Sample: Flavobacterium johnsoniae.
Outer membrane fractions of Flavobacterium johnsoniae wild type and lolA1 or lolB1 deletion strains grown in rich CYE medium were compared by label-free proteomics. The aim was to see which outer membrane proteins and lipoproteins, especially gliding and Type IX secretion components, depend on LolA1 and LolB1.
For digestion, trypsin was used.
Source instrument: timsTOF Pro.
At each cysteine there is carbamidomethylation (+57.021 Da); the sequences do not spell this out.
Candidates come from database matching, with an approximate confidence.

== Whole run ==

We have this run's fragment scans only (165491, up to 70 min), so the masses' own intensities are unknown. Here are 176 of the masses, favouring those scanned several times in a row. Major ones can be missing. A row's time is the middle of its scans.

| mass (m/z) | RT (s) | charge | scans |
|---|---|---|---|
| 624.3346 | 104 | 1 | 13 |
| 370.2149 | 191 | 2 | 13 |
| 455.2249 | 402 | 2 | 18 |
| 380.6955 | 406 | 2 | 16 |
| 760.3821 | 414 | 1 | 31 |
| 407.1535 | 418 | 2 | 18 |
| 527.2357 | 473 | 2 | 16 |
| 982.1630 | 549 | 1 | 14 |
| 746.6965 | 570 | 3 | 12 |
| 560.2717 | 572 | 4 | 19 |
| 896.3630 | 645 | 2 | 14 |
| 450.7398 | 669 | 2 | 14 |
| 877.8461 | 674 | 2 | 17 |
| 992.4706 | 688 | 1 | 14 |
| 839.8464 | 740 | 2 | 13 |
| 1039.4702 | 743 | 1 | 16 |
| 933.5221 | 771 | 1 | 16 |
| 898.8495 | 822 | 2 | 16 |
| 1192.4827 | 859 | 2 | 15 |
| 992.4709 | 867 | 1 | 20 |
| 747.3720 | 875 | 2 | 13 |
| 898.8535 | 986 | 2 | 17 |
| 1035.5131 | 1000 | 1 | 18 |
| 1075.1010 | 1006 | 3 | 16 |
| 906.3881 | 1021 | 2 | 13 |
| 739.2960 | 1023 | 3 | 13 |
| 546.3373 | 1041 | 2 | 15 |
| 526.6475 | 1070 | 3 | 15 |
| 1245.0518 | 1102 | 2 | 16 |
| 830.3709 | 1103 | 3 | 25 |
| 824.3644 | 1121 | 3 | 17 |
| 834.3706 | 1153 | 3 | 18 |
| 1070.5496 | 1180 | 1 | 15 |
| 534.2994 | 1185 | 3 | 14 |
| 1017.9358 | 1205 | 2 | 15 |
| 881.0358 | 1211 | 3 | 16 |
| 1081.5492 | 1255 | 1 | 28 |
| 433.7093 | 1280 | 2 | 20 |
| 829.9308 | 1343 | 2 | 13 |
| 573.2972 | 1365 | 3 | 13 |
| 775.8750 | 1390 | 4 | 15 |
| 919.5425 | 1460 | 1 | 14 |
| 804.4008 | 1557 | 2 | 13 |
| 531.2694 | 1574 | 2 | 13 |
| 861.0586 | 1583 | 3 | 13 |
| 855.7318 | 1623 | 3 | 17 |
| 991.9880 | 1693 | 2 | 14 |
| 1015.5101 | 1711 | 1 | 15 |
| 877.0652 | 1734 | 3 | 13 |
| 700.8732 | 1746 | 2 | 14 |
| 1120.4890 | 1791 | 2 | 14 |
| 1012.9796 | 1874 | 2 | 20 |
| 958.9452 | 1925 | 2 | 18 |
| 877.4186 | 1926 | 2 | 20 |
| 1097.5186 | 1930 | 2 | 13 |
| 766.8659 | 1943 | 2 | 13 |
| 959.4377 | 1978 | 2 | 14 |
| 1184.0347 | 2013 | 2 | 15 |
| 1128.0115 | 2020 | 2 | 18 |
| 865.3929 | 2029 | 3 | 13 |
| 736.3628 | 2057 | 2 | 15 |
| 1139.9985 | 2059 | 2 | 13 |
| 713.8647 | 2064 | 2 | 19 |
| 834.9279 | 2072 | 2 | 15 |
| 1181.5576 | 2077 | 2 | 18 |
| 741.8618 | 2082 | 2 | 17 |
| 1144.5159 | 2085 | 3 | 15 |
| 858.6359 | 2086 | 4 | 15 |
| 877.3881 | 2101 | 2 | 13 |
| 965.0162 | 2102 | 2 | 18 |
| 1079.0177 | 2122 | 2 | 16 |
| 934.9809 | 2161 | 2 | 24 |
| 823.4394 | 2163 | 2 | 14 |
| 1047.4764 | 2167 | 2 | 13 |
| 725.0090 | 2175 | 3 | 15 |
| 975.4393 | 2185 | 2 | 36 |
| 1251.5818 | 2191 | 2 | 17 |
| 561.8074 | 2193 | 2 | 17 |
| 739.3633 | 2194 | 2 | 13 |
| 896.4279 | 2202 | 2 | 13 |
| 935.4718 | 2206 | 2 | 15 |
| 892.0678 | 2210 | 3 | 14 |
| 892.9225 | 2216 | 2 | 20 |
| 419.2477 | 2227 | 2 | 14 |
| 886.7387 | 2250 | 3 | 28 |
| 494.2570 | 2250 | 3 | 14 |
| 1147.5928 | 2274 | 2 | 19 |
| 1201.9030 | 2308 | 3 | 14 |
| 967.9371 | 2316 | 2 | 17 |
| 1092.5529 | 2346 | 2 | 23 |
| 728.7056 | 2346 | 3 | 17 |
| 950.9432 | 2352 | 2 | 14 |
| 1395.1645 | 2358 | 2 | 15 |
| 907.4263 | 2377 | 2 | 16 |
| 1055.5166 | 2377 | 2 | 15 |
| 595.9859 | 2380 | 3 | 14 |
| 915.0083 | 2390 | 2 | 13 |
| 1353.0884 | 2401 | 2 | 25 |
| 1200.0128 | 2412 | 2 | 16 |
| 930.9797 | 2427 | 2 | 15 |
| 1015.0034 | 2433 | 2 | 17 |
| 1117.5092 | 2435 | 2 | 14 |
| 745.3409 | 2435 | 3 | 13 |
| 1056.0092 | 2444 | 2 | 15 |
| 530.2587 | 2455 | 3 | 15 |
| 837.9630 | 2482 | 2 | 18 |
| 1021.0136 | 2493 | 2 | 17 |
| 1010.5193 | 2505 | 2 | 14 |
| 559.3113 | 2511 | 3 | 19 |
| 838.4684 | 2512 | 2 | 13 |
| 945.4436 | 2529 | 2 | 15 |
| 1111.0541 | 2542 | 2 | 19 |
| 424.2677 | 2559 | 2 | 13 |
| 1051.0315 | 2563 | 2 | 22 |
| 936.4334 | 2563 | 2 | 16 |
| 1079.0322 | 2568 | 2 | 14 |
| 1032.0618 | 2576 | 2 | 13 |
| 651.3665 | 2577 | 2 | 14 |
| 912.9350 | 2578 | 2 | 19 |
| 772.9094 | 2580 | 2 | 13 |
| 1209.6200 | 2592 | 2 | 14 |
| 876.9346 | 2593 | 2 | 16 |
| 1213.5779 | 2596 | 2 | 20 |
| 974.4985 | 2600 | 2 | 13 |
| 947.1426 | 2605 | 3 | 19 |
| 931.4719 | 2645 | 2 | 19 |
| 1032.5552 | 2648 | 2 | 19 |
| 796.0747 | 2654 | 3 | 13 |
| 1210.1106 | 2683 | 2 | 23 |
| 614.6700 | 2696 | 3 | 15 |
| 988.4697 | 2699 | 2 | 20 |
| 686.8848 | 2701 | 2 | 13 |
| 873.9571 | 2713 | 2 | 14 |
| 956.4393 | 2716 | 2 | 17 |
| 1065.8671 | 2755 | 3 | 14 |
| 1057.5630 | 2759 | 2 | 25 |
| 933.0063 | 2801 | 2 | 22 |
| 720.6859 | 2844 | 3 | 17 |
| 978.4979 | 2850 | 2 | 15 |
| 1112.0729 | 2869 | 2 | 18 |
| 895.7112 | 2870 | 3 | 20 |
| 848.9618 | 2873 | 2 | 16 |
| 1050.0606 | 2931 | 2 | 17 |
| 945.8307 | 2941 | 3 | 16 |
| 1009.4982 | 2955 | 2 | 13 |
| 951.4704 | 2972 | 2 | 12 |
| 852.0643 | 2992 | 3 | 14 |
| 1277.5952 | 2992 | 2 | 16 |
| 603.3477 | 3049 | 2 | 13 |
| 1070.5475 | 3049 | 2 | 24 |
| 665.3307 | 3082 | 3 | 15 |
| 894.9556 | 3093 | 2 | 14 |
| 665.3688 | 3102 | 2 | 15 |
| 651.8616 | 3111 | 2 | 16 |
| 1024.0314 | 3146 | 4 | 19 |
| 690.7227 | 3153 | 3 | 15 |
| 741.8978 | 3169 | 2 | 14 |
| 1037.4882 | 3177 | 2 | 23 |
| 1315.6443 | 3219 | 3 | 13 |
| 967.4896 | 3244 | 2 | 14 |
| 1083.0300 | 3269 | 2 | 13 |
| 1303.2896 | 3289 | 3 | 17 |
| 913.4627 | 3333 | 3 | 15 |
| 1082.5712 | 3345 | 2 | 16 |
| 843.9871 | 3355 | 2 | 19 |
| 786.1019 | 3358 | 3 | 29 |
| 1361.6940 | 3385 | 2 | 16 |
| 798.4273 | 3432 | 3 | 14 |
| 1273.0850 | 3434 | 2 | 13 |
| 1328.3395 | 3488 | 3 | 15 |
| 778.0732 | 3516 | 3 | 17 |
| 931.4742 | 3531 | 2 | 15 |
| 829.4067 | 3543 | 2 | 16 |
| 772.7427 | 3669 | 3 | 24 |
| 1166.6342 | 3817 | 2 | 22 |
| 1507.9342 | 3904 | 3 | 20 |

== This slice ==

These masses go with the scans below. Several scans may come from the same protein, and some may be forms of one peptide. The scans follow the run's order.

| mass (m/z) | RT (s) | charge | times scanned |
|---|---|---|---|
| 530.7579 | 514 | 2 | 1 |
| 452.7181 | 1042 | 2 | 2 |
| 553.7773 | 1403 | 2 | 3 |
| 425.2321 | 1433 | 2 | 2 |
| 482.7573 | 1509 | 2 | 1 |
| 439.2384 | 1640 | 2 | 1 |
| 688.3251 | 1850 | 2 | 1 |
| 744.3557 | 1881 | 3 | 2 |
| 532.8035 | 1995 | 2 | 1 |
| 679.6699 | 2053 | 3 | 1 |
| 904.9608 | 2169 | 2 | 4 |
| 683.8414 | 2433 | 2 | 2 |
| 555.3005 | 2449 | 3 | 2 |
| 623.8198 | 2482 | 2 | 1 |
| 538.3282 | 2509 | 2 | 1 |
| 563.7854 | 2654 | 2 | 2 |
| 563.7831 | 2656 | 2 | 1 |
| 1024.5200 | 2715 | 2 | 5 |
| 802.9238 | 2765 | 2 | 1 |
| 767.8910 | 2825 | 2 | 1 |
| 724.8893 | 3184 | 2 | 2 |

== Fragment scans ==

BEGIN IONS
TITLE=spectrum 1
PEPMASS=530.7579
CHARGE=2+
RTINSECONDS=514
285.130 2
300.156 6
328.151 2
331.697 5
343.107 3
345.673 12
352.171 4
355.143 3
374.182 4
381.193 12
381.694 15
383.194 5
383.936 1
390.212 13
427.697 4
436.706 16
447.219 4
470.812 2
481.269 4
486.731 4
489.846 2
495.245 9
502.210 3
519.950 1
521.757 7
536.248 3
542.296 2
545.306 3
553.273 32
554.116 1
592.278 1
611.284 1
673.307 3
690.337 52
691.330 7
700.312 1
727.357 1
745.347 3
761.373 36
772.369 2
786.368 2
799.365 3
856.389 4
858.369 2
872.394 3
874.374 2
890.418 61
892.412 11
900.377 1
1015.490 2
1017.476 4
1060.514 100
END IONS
Sequence: AVEAHYQSR (prob. 90%)
Source protein: CDP-glycerol:poly(Glycerophosphate) glycerophosphotransferase (Fjoh_2238, A5FHP5)
Fragment assignments:
300.156 b3
345.673 y5^2
381.193 y6^2
390.212 y3
436.706 y7-18^2
486.731 y8-17^2
495.245 y8^2
521.757 prec-18^2
536.248 y4-17
553.273 y4
673.307 y5-17
690.337 y5
761.373 y6
799.365 b7
872.394 y7-18
890.418 y7

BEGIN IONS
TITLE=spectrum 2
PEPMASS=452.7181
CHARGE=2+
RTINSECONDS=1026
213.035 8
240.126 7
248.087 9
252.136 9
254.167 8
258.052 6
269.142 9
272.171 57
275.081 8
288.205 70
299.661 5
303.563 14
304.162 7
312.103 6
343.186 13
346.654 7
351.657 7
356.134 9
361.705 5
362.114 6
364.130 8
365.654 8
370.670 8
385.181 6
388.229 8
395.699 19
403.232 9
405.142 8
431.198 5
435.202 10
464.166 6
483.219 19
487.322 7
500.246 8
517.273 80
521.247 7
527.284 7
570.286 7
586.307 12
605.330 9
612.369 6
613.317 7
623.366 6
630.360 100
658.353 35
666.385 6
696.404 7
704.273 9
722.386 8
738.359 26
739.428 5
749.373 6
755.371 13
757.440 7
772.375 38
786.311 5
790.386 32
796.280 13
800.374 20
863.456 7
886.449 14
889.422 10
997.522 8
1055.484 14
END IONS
Sequence: NCINDLR (prob. 99%)
Source protein: RNA polymerase sigma factor (BKM63_18445, A0A1J7CMF9)
Fragment assignments:
258.052 b2-17
275.081 b2
288.205 y2
395.699 y6^2
403.232 y3
500.246 y4-17
517.273 y4
630.360 y5
772.375 y6-18
790.386 y6

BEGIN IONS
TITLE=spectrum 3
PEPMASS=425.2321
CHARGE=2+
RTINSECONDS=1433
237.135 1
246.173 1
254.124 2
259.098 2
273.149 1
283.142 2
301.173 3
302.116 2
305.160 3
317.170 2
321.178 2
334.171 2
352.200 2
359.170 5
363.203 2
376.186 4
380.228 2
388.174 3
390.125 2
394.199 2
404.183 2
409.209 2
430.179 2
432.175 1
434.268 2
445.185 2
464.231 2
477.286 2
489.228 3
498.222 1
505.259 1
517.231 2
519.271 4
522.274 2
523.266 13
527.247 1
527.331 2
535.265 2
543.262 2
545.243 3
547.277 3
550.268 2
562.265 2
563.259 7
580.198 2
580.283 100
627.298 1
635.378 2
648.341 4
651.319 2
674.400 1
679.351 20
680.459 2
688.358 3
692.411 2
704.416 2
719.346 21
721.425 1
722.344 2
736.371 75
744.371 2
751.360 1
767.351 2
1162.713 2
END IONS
Sequence: LGVGFSNR (prob. 99%)
Source protein: DUF4268 domain-containing protein (SAMN05444388_105140, A0A1M5NWN5)
Fragment assignments:
359.170 y3-17
505.259 y4-18
523.266 y4
562.265 y5-18
563.259 y5-17
580.283 y5
679.351 y6
719.346 y7-17
736.371 y7

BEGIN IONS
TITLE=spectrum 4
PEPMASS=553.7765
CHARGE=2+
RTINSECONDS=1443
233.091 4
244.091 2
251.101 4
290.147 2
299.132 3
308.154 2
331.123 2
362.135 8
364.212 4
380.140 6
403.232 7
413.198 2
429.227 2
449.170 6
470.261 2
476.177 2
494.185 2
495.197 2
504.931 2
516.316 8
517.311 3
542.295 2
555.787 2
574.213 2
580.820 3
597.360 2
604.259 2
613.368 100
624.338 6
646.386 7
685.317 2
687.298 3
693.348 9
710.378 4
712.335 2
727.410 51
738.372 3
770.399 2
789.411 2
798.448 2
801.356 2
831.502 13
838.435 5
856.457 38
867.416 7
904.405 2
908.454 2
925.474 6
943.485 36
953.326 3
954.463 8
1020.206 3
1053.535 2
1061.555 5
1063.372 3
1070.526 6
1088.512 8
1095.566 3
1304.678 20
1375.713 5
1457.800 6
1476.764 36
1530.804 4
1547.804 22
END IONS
Sequence: YSENPIIDR (prob. 99%)
Source protein: Glycosidase (Fjoh_2034, A5FI99)
Fragment assignments:
233.091 b2-18
244.091 internal EN
251.101 b2
290.147 y2
331.123 internal SEN
362.135 b3-18
364.212 y6^2
380.140 b3
403.232 y3
476.177 b4-18
494.185 b4
516.316 y4
574.213 b5-17
613.368 y5
687.298 b6-17
710.378 y6-17
727.410 y6
838.435 y7-18
856.457 y7
925.474 y8-18
943.485 y8
Likely co-fragmented peptide: IATAGSVDDGKSTLIGR, 3+, precursor 554.30. Ions: y6 646.386, y8 831.502, y10 1061.555, y13 1304.678, y14 1375.713, y15 1476.764, y16 1547.804

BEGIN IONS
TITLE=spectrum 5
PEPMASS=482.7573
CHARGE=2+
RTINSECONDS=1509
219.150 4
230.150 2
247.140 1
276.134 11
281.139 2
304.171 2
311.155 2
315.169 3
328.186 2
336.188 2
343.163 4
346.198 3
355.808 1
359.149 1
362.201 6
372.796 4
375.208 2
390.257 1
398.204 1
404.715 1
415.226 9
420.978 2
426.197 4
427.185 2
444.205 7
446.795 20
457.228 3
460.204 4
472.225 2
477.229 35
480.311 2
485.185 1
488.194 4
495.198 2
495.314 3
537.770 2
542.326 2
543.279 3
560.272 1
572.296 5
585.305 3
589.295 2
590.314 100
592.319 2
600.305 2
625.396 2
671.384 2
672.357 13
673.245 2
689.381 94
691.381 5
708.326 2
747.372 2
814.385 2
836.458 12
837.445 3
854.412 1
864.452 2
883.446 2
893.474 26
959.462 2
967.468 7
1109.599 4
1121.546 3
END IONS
Sequence: AGFVIDNTK (prob. 99%)
Source protein: MIP family channel protein (Fjoh_2364, A5FHD1)
Fragment assignments:
230.150 y2-18
276.134 b3
328.186 internal VID
336.188 y6-18^2
343.163 internal IDN
362.201 y3
375.208 b4
444.205 internal IDNT
460.204 y4-17
477.229 y4
572.296 y5-18
585.305 b6-18
590.314 y5
672.357 y6-17
689.381 y6
836.458 y7
893.474 y8

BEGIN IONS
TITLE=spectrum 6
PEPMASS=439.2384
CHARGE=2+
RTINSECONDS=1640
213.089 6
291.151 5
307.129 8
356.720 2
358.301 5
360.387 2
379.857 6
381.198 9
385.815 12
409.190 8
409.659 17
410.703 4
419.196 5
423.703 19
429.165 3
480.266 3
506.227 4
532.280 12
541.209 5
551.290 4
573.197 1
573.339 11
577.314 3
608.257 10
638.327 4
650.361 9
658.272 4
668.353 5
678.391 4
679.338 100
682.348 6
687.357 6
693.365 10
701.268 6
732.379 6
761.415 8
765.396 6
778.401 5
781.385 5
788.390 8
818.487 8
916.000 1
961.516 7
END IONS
Sequence: VVFIEDR (prob. 90%)
Source protein: Glycosidase (Fjoh_2034, A5FI99)
Fragment assignments:
381.198 y6-17^2
419.196 y3
532.280 y4
679.338 y5
778.401 y6

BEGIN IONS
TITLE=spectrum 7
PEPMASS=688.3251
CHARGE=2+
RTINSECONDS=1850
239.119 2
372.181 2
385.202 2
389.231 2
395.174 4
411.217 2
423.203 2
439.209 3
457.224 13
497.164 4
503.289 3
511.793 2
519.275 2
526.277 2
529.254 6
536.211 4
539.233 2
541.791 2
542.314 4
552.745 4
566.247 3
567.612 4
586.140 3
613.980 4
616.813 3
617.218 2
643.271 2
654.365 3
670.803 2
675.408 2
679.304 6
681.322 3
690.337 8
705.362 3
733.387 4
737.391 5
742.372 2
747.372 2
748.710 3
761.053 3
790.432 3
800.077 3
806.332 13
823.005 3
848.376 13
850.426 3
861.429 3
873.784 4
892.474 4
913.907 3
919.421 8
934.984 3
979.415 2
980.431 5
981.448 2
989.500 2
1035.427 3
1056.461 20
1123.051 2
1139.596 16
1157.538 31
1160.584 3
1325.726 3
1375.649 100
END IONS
Sequence: AFTHLYDMYSK (prob. 99%)
Source protein: RNA polymerase sigma factor (BKM63_18445, A0A1J7CMF9)
Fragment assignments:
439.209 b4-18
457.224 b4
497.164 internal DMYS
643.271 y5
679.304 prec-18^2
806.332 y6
848.376 b7
919.421 y7
979.415 b8
1056.461 y8
1157.538 y9

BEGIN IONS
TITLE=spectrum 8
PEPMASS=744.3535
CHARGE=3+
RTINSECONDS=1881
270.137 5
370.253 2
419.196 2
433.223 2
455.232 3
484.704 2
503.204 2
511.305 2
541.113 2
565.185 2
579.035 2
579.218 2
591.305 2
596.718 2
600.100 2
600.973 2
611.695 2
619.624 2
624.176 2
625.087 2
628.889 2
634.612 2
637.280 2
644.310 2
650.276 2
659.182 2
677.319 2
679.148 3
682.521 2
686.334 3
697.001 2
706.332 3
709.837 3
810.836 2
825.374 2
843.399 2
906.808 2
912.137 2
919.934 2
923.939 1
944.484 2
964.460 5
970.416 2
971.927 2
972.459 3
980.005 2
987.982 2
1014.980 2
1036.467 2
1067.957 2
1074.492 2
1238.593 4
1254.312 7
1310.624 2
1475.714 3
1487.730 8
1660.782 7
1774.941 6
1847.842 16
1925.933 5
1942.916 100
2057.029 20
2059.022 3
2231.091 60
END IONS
Sequence: SSIPWQDRPENSKDVMWR (prob. 90%)
Source protein: Glycosidase (Fjoh_2034, A5FI99)
Fragment assignments:
591.305 y4
686.334 y16^3
706.332 y5
923.939 y14^2
972.459 y15^2
1660.782 y13

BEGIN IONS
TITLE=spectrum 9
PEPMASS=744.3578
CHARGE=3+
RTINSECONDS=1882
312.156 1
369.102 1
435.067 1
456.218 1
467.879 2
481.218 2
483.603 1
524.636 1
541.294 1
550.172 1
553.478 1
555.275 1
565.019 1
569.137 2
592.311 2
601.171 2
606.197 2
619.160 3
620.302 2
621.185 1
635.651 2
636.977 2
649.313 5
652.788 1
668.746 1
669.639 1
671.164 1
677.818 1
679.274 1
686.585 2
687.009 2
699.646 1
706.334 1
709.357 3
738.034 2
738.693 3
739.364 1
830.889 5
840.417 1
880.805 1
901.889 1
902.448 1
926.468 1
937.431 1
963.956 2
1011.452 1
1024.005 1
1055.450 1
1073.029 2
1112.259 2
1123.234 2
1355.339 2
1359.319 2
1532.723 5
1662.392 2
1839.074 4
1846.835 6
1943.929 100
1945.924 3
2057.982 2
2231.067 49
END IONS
Sequence: SSIPWQDRPENSKDVMWR (prob. 90%)
Source protein: Glycosidase (Fjoh_2034, A5FI99)
Fragment assignments:
706.334 y5
709.357 y11^2
738.693 prec-17^3
830.889 y13^2
963.956 y15-17^2
1532.723 y12
1846.835 y14
1943.929 y15
2231.067 prec

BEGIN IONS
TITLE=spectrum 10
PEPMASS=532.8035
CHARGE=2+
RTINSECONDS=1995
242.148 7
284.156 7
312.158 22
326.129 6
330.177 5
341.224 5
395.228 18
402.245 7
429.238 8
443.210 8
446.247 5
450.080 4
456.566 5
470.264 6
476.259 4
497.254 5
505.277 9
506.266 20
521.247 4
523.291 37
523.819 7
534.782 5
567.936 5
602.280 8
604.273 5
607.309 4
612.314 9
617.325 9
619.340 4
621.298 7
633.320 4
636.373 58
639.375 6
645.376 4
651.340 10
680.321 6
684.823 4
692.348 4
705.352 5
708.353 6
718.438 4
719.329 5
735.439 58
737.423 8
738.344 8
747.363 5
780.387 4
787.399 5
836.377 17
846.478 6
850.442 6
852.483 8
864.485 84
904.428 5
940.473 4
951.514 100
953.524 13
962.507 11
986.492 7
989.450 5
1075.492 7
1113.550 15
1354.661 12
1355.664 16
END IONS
Sequence: LSEVIQFTK (prob. 99%)
Source protein: Glycosidase (Fjoh_2034, A5FI99)
Fragment assignments:
242.148 internal IQ
312.158 b3-18
395.228 y3
429.238 b4
470.264 internal EVIQ
476.259 y8^2
505.277 y4-18
506.266 y4-17
523.291 y4
619.340 y5-17
636.373 y5
735.439 y6
846.478 y7-18
864.485 y7
951.514 y8

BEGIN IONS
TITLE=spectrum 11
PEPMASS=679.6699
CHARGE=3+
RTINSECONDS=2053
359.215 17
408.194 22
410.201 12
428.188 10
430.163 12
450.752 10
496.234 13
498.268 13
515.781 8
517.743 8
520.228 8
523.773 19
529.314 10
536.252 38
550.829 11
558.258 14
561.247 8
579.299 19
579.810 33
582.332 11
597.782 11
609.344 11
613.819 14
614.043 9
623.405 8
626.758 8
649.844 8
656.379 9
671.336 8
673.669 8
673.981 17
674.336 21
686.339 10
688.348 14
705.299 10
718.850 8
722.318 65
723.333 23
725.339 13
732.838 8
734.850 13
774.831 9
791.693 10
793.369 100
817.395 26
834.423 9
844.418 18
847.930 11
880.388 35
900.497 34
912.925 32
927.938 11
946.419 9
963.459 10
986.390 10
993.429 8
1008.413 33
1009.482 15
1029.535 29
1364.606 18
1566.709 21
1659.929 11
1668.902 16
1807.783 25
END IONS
Sequence: LVMKPSPFEQSAWQCTK (prob. 99%)
Source protein: Glycosidase (Fjoh_2034, A5FI99)
Fragment assignments:
408.194 y3
450.752 b8^2
536.252 y4
579.299 b10^2
613.819 b11-18^2
656.379 b6
673.669 prec-18^3
673.981 prec-17^3
705.299 y5-17
722.318 y5
774.831 y13-17^2
793.369 y6
880.388 y7
900.497 b8
912.925 y15^2
1029.535 b9
1364.606 y11-17
1807.783 y15-17

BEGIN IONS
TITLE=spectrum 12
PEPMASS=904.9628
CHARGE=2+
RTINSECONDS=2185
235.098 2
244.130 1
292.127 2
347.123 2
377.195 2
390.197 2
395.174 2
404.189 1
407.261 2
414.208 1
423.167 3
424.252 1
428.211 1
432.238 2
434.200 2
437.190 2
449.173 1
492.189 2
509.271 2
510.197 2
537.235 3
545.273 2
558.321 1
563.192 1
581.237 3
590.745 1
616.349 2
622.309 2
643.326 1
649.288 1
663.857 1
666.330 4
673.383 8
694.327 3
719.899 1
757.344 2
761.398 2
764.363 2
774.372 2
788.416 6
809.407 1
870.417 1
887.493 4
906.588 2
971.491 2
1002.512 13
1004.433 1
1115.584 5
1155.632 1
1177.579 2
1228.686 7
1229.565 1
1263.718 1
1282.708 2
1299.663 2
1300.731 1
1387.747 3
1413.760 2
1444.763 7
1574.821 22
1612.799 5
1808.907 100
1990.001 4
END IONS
Sequence: YAMGSALLDVDSPDKVK (prob. 99%)
Source protein: Glycosidase (Fjoh_2034, A5FI99)
Fragment assignments:
395.174 a4
423.167 b4
492.189 b5-18
510.197 b5
581.237 b6
666.330 a7
673.383 y6
694.327 b7
788.416 y7
887.493 y8
1002.512 y9
1115.584 y10
1228.686 y11
1282.708 y12-17
1574.821 y15
1808.907 prec

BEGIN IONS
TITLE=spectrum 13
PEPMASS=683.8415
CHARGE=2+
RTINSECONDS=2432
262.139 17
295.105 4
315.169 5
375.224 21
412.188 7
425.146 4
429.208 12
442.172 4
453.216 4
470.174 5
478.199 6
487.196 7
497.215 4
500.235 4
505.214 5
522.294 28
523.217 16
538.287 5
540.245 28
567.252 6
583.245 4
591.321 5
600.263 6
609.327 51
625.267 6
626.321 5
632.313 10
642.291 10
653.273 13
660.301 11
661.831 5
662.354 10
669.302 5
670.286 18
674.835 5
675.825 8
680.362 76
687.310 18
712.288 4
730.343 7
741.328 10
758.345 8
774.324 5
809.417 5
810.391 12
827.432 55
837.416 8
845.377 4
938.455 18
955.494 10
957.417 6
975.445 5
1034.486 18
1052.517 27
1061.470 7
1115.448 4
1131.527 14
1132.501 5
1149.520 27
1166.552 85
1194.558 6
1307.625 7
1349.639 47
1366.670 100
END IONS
Sequence: LSNEFSNISEVK (prob. 85%)
Source protein: Uncharacterized protein (SAMN05444388_103222, A0A1M5KWP4)
Fragment assignments:
315.169 b3
375.224 y3
660.301 b6-18
674.835 prec-18^2
975.445 b9-17
1052.517 y9
1149.520 y10-17
1166.552 y10

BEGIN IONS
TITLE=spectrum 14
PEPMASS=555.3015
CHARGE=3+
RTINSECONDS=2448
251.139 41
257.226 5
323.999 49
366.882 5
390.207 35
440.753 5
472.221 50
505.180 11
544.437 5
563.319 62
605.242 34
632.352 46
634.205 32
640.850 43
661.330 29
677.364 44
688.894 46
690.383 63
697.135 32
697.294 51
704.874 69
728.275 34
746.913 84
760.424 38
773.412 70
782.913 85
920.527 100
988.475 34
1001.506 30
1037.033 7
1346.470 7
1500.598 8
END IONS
Sequence: no confident match

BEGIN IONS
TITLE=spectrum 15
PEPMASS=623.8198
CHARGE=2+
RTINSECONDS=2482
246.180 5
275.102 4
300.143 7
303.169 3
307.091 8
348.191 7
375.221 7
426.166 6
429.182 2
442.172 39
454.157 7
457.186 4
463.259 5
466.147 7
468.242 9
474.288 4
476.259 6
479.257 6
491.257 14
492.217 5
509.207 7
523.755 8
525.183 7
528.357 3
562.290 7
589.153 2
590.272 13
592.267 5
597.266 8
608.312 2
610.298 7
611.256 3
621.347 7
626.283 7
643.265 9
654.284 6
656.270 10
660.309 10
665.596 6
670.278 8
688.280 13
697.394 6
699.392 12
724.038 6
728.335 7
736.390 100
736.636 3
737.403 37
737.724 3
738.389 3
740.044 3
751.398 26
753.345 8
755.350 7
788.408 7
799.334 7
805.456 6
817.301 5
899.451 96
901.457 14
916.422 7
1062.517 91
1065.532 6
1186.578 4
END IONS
Sequence: ALYYDFVEVK (prob. 99%)
Source protein: Uncharacterized protein (SAMN05444388_103222, A0A1M5KWP4)
Fragment assignments:
246.180 y2
348.191 b3
375.221 y3
426.166 internal YDF
474.288 y4
626.283 b5
736.390 y6
755.350 b6-18
899.451 y7
1062.517 y8

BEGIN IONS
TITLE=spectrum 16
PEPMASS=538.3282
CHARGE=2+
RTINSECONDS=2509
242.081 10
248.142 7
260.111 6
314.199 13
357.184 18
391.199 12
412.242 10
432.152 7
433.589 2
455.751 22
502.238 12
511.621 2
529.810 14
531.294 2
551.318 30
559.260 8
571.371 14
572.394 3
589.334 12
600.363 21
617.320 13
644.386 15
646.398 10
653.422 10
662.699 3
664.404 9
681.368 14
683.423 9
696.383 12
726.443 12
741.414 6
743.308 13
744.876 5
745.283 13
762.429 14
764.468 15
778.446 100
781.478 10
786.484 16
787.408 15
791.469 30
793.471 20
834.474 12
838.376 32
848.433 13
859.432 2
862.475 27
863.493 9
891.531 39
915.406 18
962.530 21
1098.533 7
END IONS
Sequence: ALLNLYQIK (prob. 98%)
Source protein: CDP-glycerol:poly(Glycerophosphate) glycerophosphotransferase (Fjoh_2238, A5FHP5)
Fragment assignments:
391.199 internal NLY
529.810 prec-17^2
551.318 y4
664.404 y5
778.446 y6
891.531 y7

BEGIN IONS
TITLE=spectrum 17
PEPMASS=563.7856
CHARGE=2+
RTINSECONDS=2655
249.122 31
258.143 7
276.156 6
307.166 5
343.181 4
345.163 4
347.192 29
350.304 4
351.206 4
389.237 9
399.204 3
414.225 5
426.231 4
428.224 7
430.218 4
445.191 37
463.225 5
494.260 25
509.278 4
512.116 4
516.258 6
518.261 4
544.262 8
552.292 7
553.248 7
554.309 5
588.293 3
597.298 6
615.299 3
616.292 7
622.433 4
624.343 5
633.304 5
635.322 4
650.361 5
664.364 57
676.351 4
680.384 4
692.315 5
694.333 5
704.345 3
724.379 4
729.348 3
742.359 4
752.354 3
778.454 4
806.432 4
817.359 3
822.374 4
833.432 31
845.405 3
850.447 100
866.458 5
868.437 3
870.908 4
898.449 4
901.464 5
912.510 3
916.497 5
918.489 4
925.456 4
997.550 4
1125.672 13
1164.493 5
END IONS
Sequence: EFWVAFAEK (prob. 99%)
Source protein: DUF4268 domain-containing protein (SAMN05444388_105140, A0A1M5NWN5)
Fragment assignments:
249.122 a2
258.143 y2-18
276.156 y2
347.192 y3
445.191 b3-18
494.260 y4
544.262 b4-18
615.299 b5-18
633.304 b5
664.364 y6
850.447 y7

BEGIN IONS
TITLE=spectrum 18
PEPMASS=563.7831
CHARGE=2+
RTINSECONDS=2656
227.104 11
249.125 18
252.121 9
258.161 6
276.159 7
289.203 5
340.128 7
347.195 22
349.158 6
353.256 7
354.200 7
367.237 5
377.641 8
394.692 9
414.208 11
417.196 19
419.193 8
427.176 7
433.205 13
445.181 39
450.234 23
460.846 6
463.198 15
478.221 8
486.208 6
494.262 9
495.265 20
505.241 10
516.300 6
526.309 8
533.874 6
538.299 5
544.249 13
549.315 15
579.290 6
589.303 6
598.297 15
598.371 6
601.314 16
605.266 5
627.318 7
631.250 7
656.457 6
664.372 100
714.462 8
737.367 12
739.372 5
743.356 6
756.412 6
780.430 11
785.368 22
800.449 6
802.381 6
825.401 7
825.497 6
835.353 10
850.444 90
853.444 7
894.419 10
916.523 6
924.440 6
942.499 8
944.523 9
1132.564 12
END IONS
Same precursor as scan 17 and at about the same time. Recurring here: scan 17's y2, y3, y4, y6 and y7.
Sequence: EFWVAFAEK (prob. 99%)
Source protein: DUF4268 domain-containing protein (SAMN05444388_105140, A0A1M5NWN5)
Fragment assignments:
249.125 a2
276.159 y2
347.195 y3
419.193 internal AFAE
445.181 b3-18
463.198 b3
494.262 y4
544.249 b4-18
664.372 y6
850.444 y7

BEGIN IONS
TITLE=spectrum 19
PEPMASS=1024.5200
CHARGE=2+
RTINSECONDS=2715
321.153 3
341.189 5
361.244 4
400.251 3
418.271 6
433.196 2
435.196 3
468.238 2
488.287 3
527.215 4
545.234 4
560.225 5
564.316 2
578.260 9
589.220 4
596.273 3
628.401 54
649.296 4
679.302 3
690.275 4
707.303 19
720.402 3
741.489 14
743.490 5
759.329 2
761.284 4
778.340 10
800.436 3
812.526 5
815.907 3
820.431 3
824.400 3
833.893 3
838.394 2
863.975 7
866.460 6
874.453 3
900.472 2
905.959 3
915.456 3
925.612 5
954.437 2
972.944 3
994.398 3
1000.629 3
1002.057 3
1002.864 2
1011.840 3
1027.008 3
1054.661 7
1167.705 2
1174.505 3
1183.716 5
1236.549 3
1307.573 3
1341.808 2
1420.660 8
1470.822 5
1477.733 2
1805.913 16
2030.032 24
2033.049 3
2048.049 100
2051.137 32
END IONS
Sequence: GYTQQEASEELALPLGTIK (prob. 90%)
Source protein: RNA polymerase sigma factor (BKM63_18445, A0A1J7CMF9)
Fragment assignments:
361.244 y3
400.251 y4-18
418.271 y4
578.260 b5
628.401 y6
690.275 b6-17
707.303 b6
741.489 y7
778.340 b7
812.526 y8
863.975 y16^2
905.959 y17-17^2
925.612 y9
994.398 b9
1054.661 y10
1183.716 y11
1236.549 b11
1307.573 b12
1420.660 b13
1470.822 y14

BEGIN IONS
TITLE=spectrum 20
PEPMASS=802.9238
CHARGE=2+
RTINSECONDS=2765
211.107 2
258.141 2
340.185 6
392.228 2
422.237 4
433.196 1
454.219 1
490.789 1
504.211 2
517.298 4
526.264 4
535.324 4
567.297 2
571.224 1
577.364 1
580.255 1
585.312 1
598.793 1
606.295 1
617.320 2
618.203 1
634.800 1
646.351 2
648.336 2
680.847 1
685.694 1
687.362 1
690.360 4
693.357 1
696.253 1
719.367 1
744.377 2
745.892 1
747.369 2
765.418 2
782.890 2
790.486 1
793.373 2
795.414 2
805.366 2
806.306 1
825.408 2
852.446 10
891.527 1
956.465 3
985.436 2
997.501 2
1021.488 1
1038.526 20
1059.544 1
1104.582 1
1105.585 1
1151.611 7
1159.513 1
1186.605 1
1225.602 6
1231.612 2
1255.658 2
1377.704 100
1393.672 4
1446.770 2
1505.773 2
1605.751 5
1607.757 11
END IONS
Sequence: VQPELWSTEIFQK (prob. 99%)
Source protein: SAM-dependent methyltransferase (BKM63_23125, A0A1J7BM26)
Fragment assignments:
211.107 b2-17
340.185 internal PEL
422.237 y3
504.211 internal WSTE
526.264 internal PELW
535.324 y4
646.351 y5-18
680.847 y11-17^2
744.377 y12-18^2
765.418 y6
852.446 y7
1038.526 y8
1151.611 y9
1377.704 y11
1505.773 y12

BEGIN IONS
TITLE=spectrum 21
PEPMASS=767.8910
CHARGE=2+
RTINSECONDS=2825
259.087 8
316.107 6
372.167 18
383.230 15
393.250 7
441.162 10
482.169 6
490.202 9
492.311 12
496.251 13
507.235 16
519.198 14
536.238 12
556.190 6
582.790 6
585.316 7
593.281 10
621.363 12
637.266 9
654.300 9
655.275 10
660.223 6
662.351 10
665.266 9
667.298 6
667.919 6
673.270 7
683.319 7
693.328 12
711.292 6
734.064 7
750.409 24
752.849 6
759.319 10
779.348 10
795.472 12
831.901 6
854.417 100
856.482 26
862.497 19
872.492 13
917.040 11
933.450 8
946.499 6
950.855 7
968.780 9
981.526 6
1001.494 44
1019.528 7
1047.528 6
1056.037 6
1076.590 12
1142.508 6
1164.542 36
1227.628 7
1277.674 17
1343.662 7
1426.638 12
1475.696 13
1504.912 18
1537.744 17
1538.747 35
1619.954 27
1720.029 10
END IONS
Sequence: EEAEDVLQEVFVK (prob. 90%)
Source protein: RNA polymerase sigma factor (BKM63_18445, A0A1J7CMF9)
Fragment assignments:
259.087 b2
393.250 y3
441.162 b4-18
492.311 y4
556.190 b5-18
621.363 y5
673.270 b6
862.497 y7
1076.590 y9
1142.508 b10

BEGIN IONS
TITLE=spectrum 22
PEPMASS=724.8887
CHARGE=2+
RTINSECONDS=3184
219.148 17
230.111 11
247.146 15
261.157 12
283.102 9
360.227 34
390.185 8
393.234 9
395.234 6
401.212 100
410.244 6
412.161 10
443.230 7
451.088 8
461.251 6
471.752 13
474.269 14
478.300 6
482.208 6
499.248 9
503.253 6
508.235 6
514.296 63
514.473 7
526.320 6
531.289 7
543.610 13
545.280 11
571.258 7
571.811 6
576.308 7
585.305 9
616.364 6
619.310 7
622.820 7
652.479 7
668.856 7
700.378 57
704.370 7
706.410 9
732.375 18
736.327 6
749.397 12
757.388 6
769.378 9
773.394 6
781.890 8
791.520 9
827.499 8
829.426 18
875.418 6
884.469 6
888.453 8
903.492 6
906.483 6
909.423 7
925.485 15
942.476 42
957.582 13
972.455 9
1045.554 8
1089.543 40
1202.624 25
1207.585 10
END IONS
Sequence: VFLFNQWLPER (prob. 99%)
Source protein: Uncharacterized protein (SAMN05444388_103222, A0A1M5KWP4)
Fragment assignments:
219.148 a2
247.146 b2
261.157 internal FL
360.227 b3
401.212 y3
514.296 y4
545.280 y8^2
700.378 y5
732.375 b6-17
749.397 b6
942.476 y7
1089.543 y8
1202.624 y9

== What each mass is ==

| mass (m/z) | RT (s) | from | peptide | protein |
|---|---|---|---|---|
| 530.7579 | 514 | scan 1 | AVEAHYQSR | CDP-glycerol:poly(Glycerophosphate) glycerophosphotransferase (A5FHP5) |
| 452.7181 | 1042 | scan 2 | NCINDLR | RNA polymerase sigma factor (A0A1J7CMF9) |
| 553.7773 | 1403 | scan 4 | YSENPIIDR | Glycosidase (A5FI99) |
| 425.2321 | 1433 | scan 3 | LGVGFSNR | DUF4268 domain-containing protein (A0A1M5NWN5) |
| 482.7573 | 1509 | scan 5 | AGFVIDNTK | MIP family channel protein (A5FHD1) |
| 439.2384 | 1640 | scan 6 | VVFIEDR | Glycosidase (A5FI99) |
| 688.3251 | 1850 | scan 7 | AFTHLYDMYSK | RNA polymerase sigma factor (A0A1J7CMF9) |
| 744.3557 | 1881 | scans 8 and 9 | SSIPWQDRPENSKDVMWR | Glycosidase (A5FI99) |
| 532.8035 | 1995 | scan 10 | LSEVIQFTK | Glycosidase (A5FI99) |
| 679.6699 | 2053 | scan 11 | LVMKPSPFEQSAWQCTK | Glycosidase (A5FI99) |
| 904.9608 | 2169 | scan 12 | YAMGSALLDVDSPDKVK | Glycosidase (A5FI99) |
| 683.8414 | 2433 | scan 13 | LSNEFSNISEVK | Uncharacterized protein (A0A1M5KWP4) |
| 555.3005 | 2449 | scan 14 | unassigned | - |
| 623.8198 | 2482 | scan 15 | ALYYDFVEVK | Uncharacterized protein (A0A1M5KWP4) |
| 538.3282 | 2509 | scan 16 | ALLNLYQIK | CDP-glycerol:poly(Glycerophosphate) glycerophosphotransferase (A5FHP5) |
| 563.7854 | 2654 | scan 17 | EFWVAFAEK | DUF4268 domain-containing protein (A0A1M5NWN5) |
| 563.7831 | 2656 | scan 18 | EFWVAFAEK | DUF4268 domain-containing protein (A0A1M5NWN5) |
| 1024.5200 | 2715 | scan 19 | GYTQQEASEELALPLGTIK | RNA polymerase sigma factor (A0A1J7CMF9) |
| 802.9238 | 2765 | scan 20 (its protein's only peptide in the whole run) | VQPELWSTEIFQK | SAM-dependent methyltransferase (A0A1J7BM26) (rests on one peptide) |
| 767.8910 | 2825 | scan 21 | EEAEDVLQEVFVK | RNA polymerase sigma factor (A0A1J7CMF9) |
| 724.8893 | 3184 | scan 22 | VFLFNQWLPER | Uncharacterized protein (A0A1M5KWP4) |

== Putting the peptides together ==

- Scans 1 and 16: 2 peptides of CDP-glycerol:poly(Glycerophosphate) glycerophosphotransferase (Fjoh_2238, A5FHP5). These scans cover residues 31-39 and 376-384 of its 438 residues.
- Scans 2, 7, 19 and 21: 4 peptides of RNA polymerase sigma factor (BKM63_18445, A0A1J7CMF9). These scans cover residues 17-27, 41-53, 142-160 and 165-171 of its 176 residues.
- Scans 3, 17 and 18: 2 peptides of DUF4268 domain-containing protein (SAMN05444388_105140, A0A1M5NWN5). These scans cover residues 13-21 and 105-112 of its 145 residues.
- Scans 4, 6, 8, 9, 10, 11 and 12: 6 peptides of Glycosidase (Fjoh_2034, A5FI99). These scans cover residues 2-28, 102-108, 191-207, 237-253 and 309-317 of its 321 residues.
- Scans 13, 15 and 22: 3 peptides of Uncharacterized protein (SAMN05444388_103222, A0A1M5KWP4). These scans cover residues 122-132, 213-224 and 461-470 of its 471 residues.